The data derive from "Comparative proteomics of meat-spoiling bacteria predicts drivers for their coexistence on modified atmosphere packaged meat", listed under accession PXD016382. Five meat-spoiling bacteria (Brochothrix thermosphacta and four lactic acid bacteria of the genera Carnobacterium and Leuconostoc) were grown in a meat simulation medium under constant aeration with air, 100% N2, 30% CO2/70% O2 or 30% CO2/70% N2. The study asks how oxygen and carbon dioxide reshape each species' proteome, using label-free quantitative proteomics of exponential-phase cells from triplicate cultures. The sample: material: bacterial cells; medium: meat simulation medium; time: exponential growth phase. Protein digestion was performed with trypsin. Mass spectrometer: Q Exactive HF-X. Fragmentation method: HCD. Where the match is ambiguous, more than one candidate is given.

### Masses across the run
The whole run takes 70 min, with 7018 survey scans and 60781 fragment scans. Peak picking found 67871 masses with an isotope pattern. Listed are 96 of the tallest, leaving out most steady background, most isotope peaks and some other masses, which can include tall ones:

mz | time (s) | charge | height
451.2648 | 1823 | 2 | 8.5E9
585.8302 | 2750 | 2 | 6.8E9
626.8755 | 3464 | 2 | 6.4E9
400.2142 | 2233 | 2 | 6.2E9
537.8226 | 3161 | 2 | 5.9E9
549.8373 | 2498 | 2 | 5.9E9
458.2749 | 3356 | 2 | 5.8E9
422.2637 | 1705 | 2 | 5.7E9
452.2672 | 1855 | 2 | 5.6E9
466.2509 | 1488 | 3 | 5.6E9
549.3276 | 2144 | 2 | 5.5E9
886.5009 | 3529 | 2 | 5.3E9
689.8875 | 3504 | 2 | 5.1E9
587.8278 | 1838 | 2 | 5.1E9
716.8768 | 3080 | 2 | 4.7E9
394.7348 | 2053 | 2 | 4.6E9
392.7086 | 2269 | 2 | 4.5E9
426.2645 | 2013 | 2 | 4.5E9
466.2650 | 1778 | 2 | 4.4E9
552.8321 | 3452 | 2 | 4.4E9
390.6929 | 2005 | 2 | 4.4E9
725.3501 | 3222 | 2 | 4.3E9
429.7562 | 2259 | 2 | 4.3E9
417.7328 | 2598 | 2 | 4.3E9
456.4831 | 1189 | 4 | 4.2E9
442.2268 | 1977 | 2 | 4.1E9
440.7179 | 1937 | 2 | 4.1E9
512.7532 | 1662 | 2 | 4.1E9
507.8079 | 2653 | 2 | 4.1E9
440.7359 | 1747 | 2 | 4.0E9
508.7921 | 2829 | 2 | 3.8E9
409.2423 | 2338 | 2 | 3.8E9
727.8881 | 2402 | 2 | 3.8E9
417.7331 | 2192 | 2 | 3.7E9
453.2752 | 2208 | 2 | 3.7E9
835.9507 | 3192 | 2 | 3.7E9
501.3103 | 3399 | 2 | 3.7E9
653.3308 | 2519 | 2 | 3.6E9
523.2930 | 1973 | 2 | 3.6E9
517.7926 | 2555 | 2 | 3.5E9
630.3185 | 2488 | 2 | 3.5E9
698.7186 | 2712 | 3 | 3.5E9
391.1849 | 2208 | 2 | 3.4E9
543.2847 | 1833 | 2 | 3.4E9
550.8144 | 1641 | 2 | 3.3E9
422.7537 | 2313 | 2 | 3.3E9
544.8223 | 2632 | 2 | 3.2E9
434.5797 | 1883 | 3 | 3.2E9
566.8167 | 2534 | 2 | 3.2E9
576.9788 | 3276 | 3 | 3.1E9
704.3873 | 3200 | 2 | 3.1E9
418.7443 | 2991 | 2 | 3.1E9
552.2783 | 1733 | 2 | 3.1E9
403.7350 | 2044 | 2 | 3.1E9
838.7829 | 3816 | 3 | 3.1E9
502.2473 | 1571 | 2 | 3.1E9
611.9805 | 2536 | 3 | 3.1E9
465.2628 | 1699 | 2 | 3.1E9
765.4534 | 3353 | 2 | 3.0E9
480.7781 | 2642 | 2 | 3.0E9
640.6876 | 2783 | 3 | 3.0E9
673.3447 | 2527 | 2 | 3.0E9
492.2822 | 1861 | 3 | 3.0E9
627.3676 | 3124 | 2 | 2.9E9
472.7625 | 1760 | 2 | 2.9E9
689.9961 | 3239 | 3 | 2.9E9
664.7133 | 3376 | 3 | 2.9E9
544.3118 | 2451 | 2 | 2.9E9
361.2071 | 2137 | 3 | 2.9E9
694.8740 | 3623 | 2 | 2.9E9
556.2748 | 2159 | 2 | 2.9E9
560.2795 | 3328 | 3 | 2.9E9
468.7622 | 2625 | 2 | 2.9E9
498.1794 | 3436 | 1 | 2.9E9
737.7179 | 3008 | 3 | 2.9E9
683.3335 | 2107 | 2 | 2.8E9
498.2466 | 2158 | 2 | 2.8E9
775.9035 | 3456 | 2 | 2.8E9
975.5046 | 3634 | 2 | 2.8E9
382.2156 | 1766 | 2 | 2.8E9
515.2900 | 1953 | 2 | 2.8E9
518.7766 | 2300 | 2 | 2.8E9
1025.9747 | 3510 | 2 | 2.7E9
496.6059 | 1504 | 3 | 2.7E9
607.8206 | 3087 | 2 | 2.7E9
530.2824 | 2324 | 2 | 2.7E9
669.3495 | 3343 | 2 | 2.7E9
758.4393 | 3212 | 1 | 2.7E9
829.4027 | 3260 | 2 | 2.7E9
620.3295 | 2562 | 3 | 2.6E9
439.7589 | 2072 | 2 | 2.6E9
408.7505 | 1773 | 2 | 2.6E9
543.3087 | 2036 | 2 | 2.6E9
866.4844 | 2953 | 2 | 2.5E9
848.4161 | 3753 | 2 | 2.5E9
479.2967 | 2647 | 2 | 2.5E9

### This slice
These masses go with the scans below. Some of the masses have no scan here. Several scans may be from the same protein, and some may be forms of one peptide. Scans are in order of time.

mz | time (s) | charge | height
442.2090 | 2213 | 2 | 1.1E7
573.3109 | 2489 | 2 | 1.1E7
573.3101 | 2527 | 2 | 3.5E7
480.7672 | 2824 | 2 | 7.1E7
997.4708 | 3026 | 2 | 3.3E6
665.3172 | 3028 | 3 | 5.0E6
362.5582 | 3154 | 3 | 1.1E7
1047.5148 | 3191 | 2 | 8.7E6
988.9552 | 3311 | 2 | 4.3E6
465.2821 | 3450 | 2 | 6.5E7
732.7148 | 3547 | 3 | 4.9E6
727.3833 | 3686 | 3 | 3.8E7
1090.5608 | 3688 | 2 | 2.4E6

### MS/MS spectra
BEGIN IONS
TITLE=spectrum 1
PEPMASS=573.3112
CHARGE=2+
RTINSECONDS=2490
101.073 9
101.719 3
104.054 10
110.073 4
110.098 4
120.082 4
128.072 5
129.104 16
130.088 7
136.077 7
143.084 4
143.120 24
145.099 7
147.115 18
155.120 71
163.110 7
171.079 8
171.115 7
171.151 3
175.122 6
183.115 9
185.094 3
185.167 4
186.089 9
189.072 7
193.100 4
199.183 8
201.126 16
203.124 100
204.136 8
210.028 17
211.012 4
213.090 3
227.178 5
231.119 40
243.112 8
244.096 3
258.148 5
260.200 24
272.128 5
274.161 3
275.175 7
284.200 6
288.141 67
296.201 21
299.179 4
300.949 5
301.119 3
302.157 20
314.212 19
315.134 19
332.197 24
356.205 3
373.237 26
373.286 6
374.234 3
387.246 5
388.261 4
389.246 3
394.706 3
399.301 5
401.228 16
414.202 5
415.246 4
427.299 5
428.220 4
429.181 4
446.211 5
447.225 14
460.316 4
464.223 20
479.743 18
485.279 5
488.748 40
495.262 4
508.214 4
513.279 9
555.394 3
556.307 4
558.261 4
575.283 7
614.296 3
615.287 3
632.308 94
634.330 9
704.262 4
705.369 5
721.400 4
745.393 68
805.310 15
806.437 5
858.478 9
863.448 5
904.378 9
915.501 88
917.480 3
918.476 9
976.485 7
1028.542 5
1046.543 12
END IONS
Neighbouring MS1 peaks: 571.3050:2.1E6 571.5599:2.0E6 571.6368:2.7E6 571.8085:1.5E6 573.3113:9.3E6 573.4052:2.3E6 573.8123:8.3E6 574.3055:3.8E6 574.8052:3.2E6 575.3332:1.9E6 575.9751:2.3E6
Shortlist:
1) VMGLIGQN[Deamidated]GAGK | near certain
Source protein: ABC transporter ATP-binding protein (KIJ07_03330, A0ABS7V2U9)
Matched peaks: 101.07: immonium Q, 104.05: immonium M, 129.10: y1-H2O, 130.09: y1-NH3, 143.12: int GL-CO, 147.12: y1, 171.12: int GL, 186.09: int GQ, 189.07: int MG, 199.18: int LI-CO, 203.12: a2, 204.14: y2, 227.18: int LI, 231.12: b2, 244.10: int QN[Deamidated], 258.15: y3-NH3, 275.18: y3, 284.20: int GLI, 288.14: b3, 301.12: int GQN[Deamidated], 302.16: int MGL, 332.20: y4, 401.23: b4, 414.20: int IGQN[Deamidated], 447.23: y5, 558.26: y6-NH3, 575.28: y6, 615.29: y7-NH3, 632.31: y7, 745.39: y8, 858.48: y9, 915.50: y10, 1046.54: y11

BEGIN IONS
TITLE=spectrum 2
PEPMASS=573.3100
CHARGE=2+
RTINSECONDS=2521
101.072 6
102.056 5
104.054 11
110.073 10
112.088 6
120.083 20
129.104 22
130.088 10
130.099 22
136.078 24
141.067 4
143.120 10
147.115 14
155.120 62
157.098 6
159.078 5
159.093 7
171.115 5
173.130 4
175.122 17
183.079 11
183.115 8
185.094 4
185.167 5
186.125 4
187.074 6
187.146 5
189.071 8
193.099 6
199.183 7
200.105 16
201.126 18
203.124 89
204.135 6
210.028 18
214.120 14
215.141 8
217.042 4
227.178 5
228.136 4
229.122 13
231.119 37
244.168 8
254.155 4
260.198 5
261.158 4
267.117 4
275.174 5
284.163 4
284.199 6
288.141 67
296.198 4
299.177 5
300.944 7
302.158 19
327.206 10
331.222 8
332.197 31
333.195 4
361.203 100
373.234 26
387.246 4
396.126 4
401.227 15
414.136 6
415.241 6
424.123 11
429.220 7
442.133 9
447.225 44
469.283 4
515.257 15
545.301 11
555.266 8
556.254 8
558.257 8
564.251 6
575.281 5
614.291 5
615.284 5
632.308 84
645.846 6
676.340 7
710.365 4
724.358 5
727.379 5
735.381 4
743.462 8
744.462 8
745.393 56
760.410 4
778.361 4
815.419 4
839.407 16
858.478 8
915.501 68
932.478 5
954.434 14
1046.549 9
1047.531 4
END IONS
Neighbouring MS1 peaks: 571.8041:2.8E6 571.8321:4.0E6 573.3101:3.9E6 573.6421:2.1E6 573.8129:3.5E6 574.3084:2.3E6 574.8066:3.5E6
Same precursor as scan 1. Recurring here: scan 1's y4, y5, y6, y7, y8, y9, y10 and y11.
Shortlist:
1) VMGLIGQN[Deamidated]GAGK | near certain
Source protein: ABC transporter ATP-binding protein (KIJ07_03330, A0ABS7V2U9)
Matched peaks: 101.07: immonium Q, 104.05: immonium M, 129.10: y1-H2O, 130.09: y1-NH3, 143.12: int GL-CO, 147.12: y1, 171.12: int GL, 186.13: y2-H2O, 189.07: int MG, 199.18: int LI-CO, 203.12: a2, 204.14: y2, 227.18: int LI, 231.12: b2, 275.17: y3, 284.20: int GLI, 288.14: b3, 299.18: int IGQ, 302.16: int MGL, 332.20: y4, 373.23: a4, 401.23: b4, 415.24: int MGLI, 447.23: y5, 515.26: y11-NH3²⁺, 558.26: y6-NH3, 575.28: y6, 615.28: y7-NH3, 632.31: y7, 745.39: y8, 858.48: y9, 915.50: y10, 1046.55: y11

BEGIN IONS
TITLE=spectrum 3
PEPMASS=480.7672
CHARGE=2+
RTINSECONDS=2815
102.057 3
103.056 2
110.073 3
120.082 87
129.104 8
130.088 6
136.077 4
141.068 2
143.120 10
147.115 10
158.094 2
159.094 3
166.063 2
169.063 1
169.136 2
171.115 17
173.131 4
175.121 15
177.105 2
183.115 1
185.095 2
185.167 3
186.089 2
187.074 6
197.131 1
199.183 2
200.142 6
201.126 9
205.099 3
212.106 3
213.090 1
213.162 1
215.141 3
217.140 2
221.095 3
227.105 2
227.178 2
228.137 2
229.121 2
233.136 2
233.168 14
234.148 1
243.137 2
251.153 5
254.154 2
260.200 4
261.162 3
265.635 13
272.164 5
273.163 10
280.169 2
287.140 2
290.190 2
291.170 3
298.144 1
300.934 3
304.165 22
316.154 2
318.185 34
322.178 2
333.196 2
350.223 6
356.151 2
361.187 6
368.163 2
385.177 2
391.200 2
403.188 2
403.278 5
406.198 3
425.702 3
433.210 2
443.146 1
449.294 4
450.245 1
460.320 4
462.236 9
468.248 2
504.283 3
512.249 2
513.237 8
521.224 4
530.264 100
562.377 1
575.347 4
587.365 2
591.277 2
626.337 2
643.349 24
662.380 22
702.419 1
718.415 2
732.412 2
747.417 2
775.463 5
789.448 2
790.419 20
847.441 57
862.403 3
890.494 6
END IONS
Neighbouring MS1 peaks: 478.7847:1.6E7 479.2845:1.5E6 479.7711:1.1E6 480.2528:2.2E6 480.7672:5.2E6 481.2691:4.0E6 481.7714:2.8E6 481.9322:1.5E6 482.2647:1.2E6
Shortlist:
1) IGFLPEER | near certain
Source protein: ABC transporter ATP-binding protein (KIJ07_03330, A0ABS7V2U9)
Matched peaks: 102.06: immonium E, 120.08: immonium F, 143.12: a2, 158.09: y1-NH3, 171.12: b2, 175.12: y1, 177.11: int GF-CO, 205.10: int GF, 227.11: int PE, 233.17: int FL-CO, 261.16: int FL, 265.64: y4²⁺, 287.14: y2-NH3, 290.19: a3, 304.17: y2, 318.19: b3, 322.18: y5²⁺, 356.15: int PEE, 433.21: y3, 512.25: y4-H2O, 513.24: y4-NH3, 530.26: y4, 643.35: y5, 790.42: y6, 847.44: y7

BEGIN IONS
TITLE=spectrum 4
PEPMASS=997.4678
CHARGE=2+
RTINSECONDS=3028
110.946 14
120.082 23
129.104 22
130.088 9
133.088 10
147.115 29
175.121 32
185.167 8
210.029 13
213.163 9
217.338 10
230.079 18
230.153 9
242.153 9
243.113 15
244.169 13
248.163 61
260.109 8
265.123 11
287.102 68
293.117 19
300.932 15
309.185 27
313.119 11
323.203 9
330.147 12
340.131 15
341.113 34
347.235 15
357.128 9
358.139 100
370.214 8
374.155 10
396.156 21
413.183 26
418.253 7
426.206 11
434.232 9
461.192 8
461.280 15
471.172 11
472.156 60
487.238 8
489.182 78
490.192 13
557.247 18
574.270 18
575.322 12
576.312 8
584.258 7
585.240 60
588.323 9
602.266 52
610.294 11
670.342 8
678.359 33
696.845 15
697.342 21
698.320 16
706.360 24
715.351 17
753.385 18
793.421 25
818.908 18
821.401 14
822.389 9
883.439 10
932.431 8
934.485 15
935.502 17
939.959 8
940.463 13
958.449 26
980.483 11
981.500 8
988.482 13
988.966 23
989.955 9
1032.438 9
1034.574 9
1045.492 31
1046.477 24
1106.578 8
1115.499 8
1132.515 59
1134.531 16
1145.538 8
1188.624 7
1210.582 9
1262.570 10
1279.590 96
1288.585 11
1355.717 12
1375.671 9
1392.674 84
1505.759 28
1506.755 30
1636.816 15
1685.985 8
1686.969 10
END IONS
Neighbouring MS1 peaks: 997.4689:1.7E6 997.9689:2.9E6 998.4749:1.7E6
Shortlist:
1) DNGAMIIFSSHDMNNVTK | near certain
Source protein: ABC transporter ATP-binding protein (KIJ07_03330, A0ABS7V2U9)
Matched peaks: 120.08: immonium F, 129.10: y1-H2O, 130.09: y1-NH3, 147.12: y1, 230.08: b2, 230.15: y2-H2O, 243.11: int NGA, 248.16: y2, 260.11: int GAM, 287.10: b3, 330.15: a4, 340.13: b4-H2O, 341.11: b4-NH3, 347.24: y3, 358.14: b4, 374.16: int NGAM, 461.28: y4, 471.17: b5-H2O, 472.16: b5-NH3, 489.18: b5, 574.27: a6, 575.32: y5, 584.26: b6-H2O, 585.24: b6-NH3, 602.27: b6, 696.85: y12²⁺, 697.34: b7-H2O, 698.32: b7-NH3, 706.36: y6, 715.35: b7, 753.39: y13²⁺, 818.91: y14²⁺, 821.40: y7, 932.43: b9-NH3, 939.96: y17²⁺, 940.46: y17²⁺ iso1, 958.45: y8, 988.97: parent-NH3²⁺, 1045.49: y9, 1115.50: y10-NH3, 1132.52: y10, 1262.57: y11-NH3, 1279.59: y11, 1288.59: b12, 1392.67: y12, 1505.76: y13, 1506.76: y13 iso1, 1636.82: y14

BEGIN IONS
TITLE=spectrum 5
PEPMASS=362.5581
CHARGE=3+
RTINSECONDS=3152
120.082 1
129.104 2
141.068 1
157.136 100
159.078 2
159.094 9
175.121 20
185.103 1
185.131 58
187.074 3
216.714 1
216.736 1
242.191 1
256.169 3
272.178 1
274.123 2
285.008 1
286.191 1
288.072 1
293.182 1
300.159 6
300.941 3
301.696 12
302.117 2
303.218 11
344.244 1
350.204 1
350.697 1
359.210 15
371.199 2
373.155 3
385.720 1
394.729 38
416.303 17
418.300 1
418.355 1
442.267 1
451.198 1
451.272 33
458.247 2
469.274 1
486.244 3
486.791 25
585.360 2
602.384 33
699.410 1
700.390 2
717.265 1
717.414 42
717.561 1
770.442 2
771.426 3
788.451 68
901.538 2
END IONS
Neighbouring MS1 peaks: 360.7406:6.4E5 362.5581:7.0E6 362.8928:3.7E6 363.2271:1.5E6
Shortlist:
1) IALADWLKR | near certain
Source protein: ABC transporter ATP-binding protein (KIJ07_03330, A0ABS7V2U9)
Matched peaks: 157.14: a2, 159.08: int AD-CO, 159.09: immonium W, 175.12: y1, 185.13: b2, 187.07: int AD, 242.19: int LK, 256.17: int ALA, 274.12: int DW-CO, 286.19: y2-NH3, 293.18: y4-NH3²⁺, 300.16: int LAD, 301.70: y4²⁺, 302.12: int DW, 303.22: y2, 350.20: y5-H2O²⁺, 350.70: y5-NH3²⁺, 359.21: y5²⁺, 371.20: int ALAD, 373.16: int ADW, 385.72: y6-H2O²⁺, 394.73: y6²⁺, 416.30: y3, 442.27: y7-H2O²⁺, 451.27: y7²⁺, 486.24: int LADW, 486.79: y8²⁺, 585.36: y4-NH3, 602.38: y4, 700.39: y5-NH3, 717.41: y5, 770.44: y6-H2O, 771.43: y6-NH3, 788.45: y6, 901.54: y7

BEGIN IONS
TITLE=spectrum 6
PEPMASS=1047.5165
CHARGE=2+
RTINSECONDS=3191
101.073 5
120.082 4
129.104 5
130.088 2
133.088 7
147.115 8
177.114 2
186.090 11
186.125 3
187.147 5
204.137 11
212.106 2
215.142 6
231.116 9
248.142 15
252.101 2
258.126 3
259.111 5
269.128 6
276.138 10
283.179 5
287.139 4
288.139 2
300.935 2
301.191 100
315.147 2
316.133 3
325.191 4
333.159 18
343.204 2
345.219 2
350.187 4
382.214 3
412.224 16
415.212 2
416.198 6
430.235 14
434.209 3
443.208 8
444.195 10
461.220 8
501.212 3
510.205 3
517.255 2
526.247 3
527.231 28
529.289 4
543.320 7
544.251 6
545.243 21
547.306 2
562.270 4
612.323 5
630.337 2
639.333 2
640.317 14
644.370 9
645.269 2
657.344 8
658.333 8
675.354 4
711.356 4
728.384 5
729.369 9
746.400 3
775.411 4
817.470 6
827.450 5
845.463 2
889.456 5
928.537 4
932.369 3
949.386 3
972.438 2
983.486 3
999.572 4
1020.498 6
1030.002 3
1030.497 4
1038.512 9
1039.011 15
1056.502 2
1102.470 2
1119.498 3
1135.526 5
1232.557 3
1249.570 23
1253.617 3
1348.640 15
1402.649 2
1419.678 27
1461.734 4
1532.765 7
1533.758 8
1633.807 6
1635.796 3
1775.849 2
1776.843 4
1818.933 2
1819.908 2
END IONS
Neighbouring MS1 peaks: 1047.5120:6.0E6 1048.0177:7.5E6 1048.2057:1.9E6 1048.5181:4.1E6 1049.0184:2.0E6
Shortlist:
1) QFGQTIAVNDMNMTLEPGK | near certain
Source protein: ABC transporter ATP-binding protein (KIJ07_03330, A0ABS7V2U9)
Matched peaks: 101.07: a1, 120.08: immonium F, 129.10: y1-H2O, 130.09: y1-NH3, 147.12: y1, 186.09: int GQ, 186.13: y2-H2O, 187.15: int TI-CO, 204.14: y2, 215.14: int TI, 248.14: a2, 258.13: b2-H2O, 259.11: b2-NH3, 269.13: int GQT-H2O, 276.14: b2, 283.18: y3-H2O, 287.14: int GQT, 301.19: y3, 315.15: b3-H2O, 316.13: b3-NH3, 325.19: int QTI-H2O, 333.16: b3, 343.20: int QTI, 412.22: y4-H2O, 430.24: y4, 434.21: int FGQT, 443.21: b4-H2O, 444.20: b4-NH3, 461.22: b4, 543.32: y5, 545.24: b5-NH3, 562.27: b5, 644.37: y6, 657.34: b6-H2O, 658.33: b6-NH3, 675.35: b6, 728.38: b7-H2O, 729.37: b7-NH3, 746.40: b7, 775.41: y7, 817.47: a8, 827.45: b8-H2O, 845.46: b8, 889.46: y8, 983.49: y18²⁺, 1020.50: y9, 1038.51: parent-H2O²⁺, 1039.01: parent-NH3²⁺, 1135.53: y10, 1249.57: y11, 1348.64: y12, 1402.65: y13-NH3, 1419.68: y13, 1532.77: y14, 1533.76: y14 iso1, 1633.81: y15

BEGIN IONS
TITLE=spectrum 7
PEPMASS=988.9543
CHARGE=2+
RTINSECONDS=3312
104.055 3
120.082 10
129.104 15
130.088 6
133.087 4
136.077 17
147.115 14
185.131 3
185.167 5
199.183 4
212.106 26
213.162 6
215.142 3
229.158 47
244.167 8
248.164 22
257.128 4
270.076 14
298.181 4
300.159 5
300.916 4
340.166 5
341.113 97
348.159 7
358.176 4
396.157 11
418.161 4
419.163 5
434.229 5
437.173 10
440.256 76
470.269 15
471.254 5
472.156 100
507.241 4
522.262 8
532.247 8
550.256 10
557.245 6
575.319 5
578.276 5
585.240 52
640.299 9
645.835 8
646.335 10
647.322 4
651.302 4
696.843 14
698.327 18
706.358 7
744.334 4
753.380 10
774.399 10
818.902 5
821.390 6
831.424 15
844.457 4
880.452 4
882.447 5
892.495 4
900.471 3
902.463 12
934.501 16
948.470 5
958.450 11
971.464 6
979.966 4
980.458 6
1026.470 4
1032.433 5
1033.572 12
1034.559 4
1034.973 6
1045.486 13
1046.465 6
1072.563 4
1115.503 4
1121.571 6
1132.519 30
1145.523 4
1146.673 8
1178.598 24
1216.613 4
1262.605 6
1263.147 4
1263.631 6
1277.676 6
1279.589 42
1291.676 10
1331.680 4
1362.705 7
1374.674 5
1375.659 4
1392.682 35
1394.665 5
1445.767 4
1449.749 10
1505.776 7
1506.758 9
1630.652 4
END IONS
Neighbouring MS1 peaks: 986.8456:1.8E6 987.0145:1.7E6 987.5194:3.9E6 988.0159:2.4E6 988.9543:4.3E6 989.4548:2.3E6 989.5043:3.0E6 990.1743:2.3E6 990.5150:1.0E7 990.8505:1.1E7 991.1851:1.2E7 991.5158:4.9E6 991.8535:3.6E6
Relative to scan 4, this peptide measures about 17.03 Da lighter. The peaks in common include that scan's y9, y10, y11, y12, y12²⁺, y13, y13²⁺ and y14²⁺. Shifted by that mass: that scan's b3 to 270.08, b4 to 341.11, b5 to 472.16, b6 to 585.24, b7 to 698.33.
Shortlist:
1) DN[Ammonia-loss]GAMIIFSSHDMNNVTK | likely
Source protein: ABC transporter ATP-binding protein (KIJ07_03330, A0ABS7V2U9), if the peptide is right
Matched peaks: 104.06: immonium M, 120.08: immonium F, 129.10: y1-H2O, 130.09: y1-NH3, 147.12: y1, 248.16: y2, 270.08: b3, 341.11: b4, 472.16: b5, 557.25: a6, 575.32: y5, 585.24: b6, 640.30: y11²⁺, 696.84: y12²⁺, 698.33: b7, 706.36: y6, 753.38: y13²⁺, 818.90: y14²⁺, 821.39: y7, 958.45: y8, 1045.49: y9, 1115.50: y10-NH3, 1132.52: y10, 1279.59: y11, 1374.67: y12-H2O, 1375.66: y12-NH3, 1392.68: y12, 1505.78: y13

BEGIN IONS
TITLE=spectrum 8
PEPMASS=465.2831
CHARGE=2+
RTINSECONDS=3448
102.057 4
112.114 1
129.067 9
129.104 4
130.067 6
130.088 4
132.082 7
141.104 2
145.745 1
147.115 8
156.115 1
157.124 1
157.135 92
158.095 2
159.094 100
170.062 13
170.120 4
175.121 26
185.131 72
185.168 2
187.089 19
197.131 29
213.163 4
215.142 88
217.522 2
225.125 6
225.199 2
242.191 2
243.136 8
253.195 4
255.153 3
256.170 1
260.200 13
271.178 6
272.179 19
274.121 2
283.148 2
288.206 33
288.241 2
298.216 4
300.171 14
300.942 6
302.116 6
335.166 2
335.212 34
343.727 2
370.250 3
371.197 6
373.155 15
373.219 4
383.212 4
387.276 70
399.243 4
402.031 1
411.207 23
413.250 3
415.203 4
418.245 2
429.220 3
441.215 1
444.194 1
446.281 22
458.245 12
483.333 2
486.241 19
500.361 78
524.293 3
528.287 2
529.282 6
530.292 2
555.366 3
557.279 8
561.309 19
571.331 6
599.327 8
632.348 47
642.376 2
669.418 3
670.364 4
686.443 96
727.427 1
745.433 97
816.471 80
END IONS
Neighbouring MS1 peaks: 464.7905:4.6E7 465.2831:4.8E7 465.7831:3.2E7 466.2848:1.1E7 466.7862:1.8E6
Relative to scan 5, the neutral mass is about 156.10 Da lighter. The peaks in common include that scan's b2. Shifted by that mass: that scan's y2 to 147.12 (y1 here), y3 to 260.20 (y2 here), y4 to 446.28 (y3 here), y5 to 561.31 (y4 here), y6 to 632.35 (y5 here).
Shortlist:
1) IALADWLK | near certain
Source protein: ABC transporter ATP-binding protein (KIJ07_03330, A0ABS7V2U9)
Matched peaks: 129.10: y1-H2O, 130.09: y1-NH3, 147.12: y1, 157.14: a2, 159.09: immonium W, 185.13: b2, 242.19: y2-H2O, 256.17: int ALA, 260.20: y2, 274.12: int DW-CO, 298.22: b3, 302.12: int DW, 371.20: int ALAD, 373.16: int ADW, 373.22: y6²⁺, 415.20: int DWL, 446.28: y3, 486.24: int LADW, 561.31: y4, 632.35: y5, 670.36: b6, 727.43: y6-H2O, 745.43: y6, 816.47: y7

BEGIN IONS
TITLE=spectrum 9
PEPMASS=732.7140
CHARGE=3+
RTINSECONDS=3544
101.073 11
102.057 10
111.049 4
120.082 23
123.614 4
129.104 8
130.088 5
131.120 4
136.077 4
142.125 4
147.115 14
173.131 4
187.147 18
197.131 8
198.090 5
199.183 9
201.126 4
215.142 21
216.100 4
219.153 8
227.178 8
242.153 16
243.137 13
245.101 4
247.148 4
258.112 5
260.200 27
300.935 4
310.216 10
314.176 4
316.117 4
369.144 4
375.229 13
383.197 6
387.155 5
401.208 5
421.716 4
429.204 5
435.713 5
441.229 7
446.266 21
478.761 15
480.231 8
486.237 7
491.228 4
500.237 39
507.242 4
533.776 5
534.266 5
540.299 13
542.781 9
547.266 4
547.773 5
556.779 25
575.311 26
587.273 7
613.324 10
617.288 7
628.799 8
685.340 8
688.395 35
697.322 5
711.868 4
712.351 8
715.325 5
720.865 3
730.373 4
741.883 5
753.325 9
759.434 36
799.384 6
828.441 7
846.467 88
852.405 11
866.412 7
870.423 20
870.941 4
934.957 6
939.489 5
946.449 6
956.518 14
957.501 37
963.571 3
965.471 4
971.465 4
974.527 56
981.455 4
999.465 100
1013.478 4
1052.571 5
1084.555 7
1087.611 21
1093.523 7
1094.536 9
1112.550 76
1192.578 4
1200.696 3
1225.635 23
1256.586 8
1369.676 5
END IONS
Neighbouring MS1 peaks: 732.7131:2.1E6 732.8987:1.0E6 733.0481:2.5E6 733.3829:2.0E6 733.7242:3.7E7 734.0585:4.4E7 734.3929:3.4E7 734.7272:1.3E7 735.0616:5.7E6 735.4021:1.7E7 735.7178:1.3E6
Shortlist:
1) LTIEEQILYFSELHGM[Oxidation]TR | near certain
Source protein: ABC transporter ATP-binding protein (KIJ07_03330, A0ABS7V2U9)
Matched peaks: 101.07: immonium Q, 102.06: immonium E, 120.08: immonium F, 136.08: immonium Y, 187.15: a2, 197.13: b2-H2O, 215.14: b2, 310.22: b3-H2O, 480.23: y4, 547.27: y9²⁺, 547.77: y9²⁺ iso1, 617.29: y5, 628.80: y10²⁺, 685.34: y11²⁺, 730.37: y6, 741.88: y12²⁺, 870.42: y14²⁺, 934.96: y15²⁺, 946.45: y8, 1093.52: y9, 1094.54: y9 iso1, 1256.59: y10, 1369.68: y11

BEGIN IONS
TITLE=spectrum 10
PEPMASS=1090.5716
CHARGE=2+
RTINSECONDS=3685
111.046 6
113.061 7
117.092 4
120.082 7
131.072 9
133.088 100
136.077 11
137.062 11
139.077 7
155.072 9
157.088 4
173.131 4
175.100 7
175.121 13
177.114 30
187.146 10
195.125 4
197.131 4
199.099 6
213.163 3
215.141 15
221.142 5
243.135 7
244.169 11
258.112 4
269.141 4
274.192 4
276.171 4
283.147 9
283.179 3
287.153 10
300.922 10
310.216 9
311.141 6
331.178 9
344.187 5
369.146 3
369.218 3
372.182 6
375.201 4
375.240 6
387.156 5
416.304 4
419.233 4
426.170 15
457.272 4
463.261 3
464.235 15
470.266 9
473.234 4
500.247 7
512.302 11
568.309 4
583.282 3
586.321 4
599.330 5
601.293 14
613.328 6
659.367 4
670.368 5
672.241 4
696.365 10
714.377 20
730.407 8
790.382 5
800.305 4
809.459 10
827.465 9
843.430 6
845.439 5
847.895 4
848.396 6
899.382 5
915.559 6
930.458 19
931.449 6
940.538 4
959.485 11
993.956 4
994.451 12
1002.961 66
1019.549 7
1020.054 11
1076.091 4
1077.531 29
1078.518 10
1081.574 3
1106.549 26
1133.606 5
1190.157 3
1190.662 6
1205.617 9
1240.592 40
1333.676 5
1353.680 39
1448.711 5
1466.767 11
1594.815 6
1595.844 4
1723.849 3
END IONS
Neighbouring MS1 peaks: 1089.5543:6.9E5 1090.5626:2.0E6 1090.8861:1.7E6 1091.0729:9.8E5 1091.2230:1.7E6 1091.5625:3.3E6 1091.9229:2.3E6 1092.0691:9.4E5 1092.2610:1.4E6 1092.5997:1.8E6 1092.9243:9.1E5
Compared with scan 9, the neutral mass is about 15.99 Da lighter. Recurring here: scan 9's b2. Moved by the same mass: that scan's y4 to 464.24, y5 to 601.29, y8 to 930.46, y9 to 1077.53, y10 to 1240.59.
Shortlist:
1) LTIEEQILYFSELHGMTR | near certain
Source protein: ABC transporter ATP-binding protein (KIJ07_03330, A0ABS7V2U9)
Matched peaks: 120.08: immonium F, 136.08: immonium Y, 175.12: y1, 187.15: a2, 197.13: b2-H2O, 215.14: b2, 276.17: y2, 310.22: b3-H2O, 344.19: int TIE, 369.15: int EEQ-H2O, 372.18: int IEE, 387.16: int EEQ, 457.27: b4, 464.24: y4, 473.23: int TIEE, 568.31: b5-H2O, 583.28: y5-H2O, 586.32: b5, 601.29: y5, 696.37: b6-H2O, 714.38: b6, 809.46: b7-H2O, 827.47: b7, 843.43: y7, 930.46: y8, 940.54: b8, 1077.53: y9, 1081.57: parent-H2O²⁺, 1240.59: y10, 1353.68: y11, 1466.77: b12, 1594.82: y13, 1723.85: y14

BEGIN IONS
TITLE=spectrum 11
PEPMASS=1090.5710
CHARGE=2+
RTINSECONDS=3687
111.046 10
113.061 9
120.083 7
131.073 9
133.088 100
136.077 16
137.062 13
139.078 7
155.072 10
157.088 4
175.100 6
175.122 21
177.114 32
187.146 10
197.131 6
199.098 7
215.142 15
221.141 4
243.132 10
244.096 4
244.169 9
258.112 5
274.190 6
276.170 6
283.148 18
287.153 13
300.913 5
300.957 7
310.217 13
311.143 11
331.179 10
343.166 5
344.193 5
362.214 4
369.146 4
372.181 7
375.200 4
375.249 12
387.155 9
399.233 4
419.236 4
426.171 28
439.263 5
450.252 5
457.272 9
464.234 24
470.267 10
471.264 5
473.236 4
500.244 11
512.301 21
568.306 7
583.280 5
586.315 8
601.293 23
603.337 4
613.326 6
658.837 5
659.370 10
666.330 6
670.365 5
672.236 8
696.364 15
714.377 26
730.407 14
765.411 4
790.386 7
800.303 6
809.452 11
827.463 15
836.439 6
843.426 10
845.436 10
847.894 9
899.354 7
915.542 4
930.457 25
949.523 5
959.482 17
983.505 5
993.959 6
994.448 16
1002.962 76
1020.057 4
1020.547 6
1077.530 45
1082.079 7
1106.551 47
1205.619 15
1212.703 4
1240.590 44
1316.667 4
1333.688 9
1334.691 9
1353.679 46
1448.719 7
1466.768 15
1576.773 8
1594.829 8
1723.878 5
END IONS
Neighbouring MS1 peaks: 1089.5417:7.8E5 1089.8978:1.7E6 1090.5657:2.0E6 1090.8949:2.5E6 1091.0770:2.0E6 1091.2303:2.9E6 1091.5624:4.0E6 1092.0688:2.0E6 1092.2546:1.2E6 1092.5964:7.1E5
The same precursor as scan 10 and at about the same time. The peaks in common include scan 10's y5, y7, y8, y9, y10, y11, y13 and y14.
Shortlist:
1) LTIEEQILYFSELHGMTR | near certain
Source protein: ABC transporter ATP-binding protein (KIJ07_03330, A0ABS7V2U9)
Matched peaks: 120.08: immonium F, 136.08: immonium Y, 175.12: y1, 187.15: a2, 197.13: b2-H2O, 215.14: b2, 276.17: y2, 310.22: b3-H2O, 369.15: int EEQ-H2O, 372.18: int IEE, 387.16: int EEQ, 439.26: b4-H2O, 457.27: b4, 464.23: y4, 500.24: int IEEQ, 568.31: b5-H2O, 583.28: y5-H2O, 586.32: b5, 601.29: y5, 696.36: b6-H2O, 714.38: b6, 809.45: b7-H2O, 827.46: b7, 843.43: y7, 930.46: y8, 983.51: y16²⁺, 1077.53: y9, 1240.59: y10, 1353.68: y11, 1466.77: b12, 1594.83: y13, 1723.88: y14

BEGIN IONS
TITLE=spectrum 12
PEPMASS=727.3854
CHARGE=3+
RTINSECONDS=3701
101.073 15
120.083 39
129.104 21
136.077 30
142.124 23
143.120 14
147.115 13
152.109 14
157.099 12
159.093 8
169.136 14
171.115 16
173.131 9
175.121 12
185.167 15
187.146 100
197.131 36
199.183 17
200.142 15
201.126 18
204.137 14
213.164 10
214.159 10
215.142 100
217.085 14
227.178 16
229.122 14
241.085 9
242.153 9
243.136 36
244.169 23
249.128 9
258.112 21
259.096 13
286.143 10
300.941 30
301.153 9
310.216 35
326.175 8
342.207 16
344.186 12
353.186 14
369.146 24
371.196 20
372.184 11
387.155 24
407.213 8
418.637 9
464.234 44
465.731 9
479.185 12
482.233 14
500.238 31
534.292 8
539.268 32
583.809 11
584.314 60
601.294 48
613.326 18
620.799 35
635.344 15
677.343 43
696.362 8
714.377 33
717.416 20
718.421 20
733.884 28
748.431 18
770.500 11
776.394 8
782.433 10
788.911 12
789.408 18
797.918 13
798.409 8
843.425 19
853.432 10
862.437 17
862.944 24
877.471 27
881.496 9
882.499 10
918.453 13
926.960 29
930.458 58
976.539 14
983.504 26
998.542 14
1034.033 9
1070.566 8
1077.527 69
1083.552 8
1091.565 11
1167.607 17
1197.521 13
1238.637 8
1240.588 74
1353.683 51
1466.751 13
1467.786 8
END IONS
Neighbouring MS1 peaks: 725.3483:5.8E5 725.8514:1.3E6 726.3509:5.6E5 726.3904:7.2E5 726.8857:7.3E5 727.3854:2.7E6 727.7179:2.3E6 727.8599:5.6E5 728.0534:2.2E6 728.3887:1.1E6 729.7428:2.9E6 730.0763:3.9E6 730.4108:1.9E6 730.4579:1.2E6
Same neutral mass as scan 10, in a different charge state and at about the same time. The peaks in common include scan 10's y1, y4, y5, y7, y8, y9, y10 and y11.
Shortlist:
1) LTIEEQILYFSELHGMTR | near certain
Source protein: ABC transporter ATP-binding protein (KIJ07_03330, A0ABS7V2U9)
Matched peaks: 101.07: immonium Q, 120.08: immonium F, 136.08: immonium Y, 175.12: y1, 187.15: a2, 197.13: b2-H2O, 199.18: int IL-CO, 214.16: int QI-CO, 215.14: b2, 217.09: int SE, 227.18: int IL, 241.09: int EE-H2O, 242.15: int QI, 243.14: int IE, 258.11: int EQ, 259.10: int EE, 301.15: y5²⁺, 310.22: b3-H2O, 326.18: int TIE-H2O, 344.19: int TIE, 353.19: int EQI-H2O, 369.15: int EEQ-H2O, 371.20: int EQI, 372.18: int IEE, 387.16: int EEQ, 407.21: y3, 464.23: y4, 465.73: y8²⁺, 500.24: int IEEQ, 539.27: y9²⁺, 601.29: y5, 620.80: y10²⁺, 677.34: y11²⁺, 696.36: b6-H2O, 714.38: b6, 733.88: y12²⁺, 788.91: y13-H2O²⁺, 789.41: y13-NH3²⁺, 797.92: y13²⁺, 843.43: y7, 853.43: y14-H2O²⁺, 862.44: y14²⁺, 862.94: y14²⁺ iso1, 918.45: y15-NH3²⁺, 926.96: y15²⁺, 930.46: y8, 983.50: y16²⁺, 1034.03: y17²⁺, 1077.53: y9, 1240.59: y10, 1353.68: y11, 1466.75: b12

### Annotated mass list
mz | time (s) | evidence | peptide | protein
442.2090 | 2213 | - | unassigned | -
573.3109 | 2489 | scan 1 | VMGLIGQN[Deamidated]GAGK | ABC transporter ATP-binding protein (A0ABS7V2U9)
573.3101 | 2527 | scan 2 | VMGLIGQN[Deamidated]GAGK | ABC transporter ATP-binding protein (A0ABS7V2U9)
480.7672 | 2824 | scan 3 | IGFLPEER | ABC transporter ATP-binding protein (A0ABS7V2U9)
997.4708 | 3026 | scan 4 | DNGAMIIFSSHDMNNVTK | ABC transporter ATP-binding protein (A0ABS7V2U9)
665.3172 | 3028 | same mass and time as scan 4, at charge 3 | DNGAMIIFSSHDMNNVTK | ABC transporter ATP-binding protein (A0ABS7V2U9)
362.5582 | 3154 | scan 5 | IALADWLKR | ABC transporter ATP-binding protein (A0ABS7V2U9)
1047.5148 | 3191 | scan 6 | QFGQTIAVNDMNMTLEPGK | ABC transporter ATP-binding protein (A0ABS7V2U9)
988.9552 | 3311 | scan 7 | DN[Ammonia-loss]GAMIIFSSHDMNNVTK (uncertain) | ABC transporter ATP-binding protein (A0ABS7V2U9), if the peptide is right
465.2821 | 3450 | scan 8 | IALADWLK | ABC transporter ATP-binding protein (A0ABS7V2U9)
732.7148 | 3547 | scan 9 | LTIEEQILYFSELHGM[Oxidation]TR | ABC transporter ATP-binding protein (A0ABS7V2U9)
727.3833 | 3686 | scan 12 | LTIEEQILYFSELHGMTR | ABC transporter ATP-binding protein (A0ABS7V2U9)
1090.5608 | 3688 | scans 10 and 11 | LTIEEQILYFSELHGMTR | ABC transporter ATP-binding protein (A0ABS7V2U9)

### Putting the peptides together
- Scans 1, 2, 3, 4, 5, 6, 8, 9, 10, 11 and 12: 7 peptides of ABC transporter ATP-binding protein (KIJ07_03330, A0ABS7V2U9). These scans cover residues 10-40, 73-80, 86-103, 108-116 and 177-194 of its 296 residues. Scan 7 may belong here too.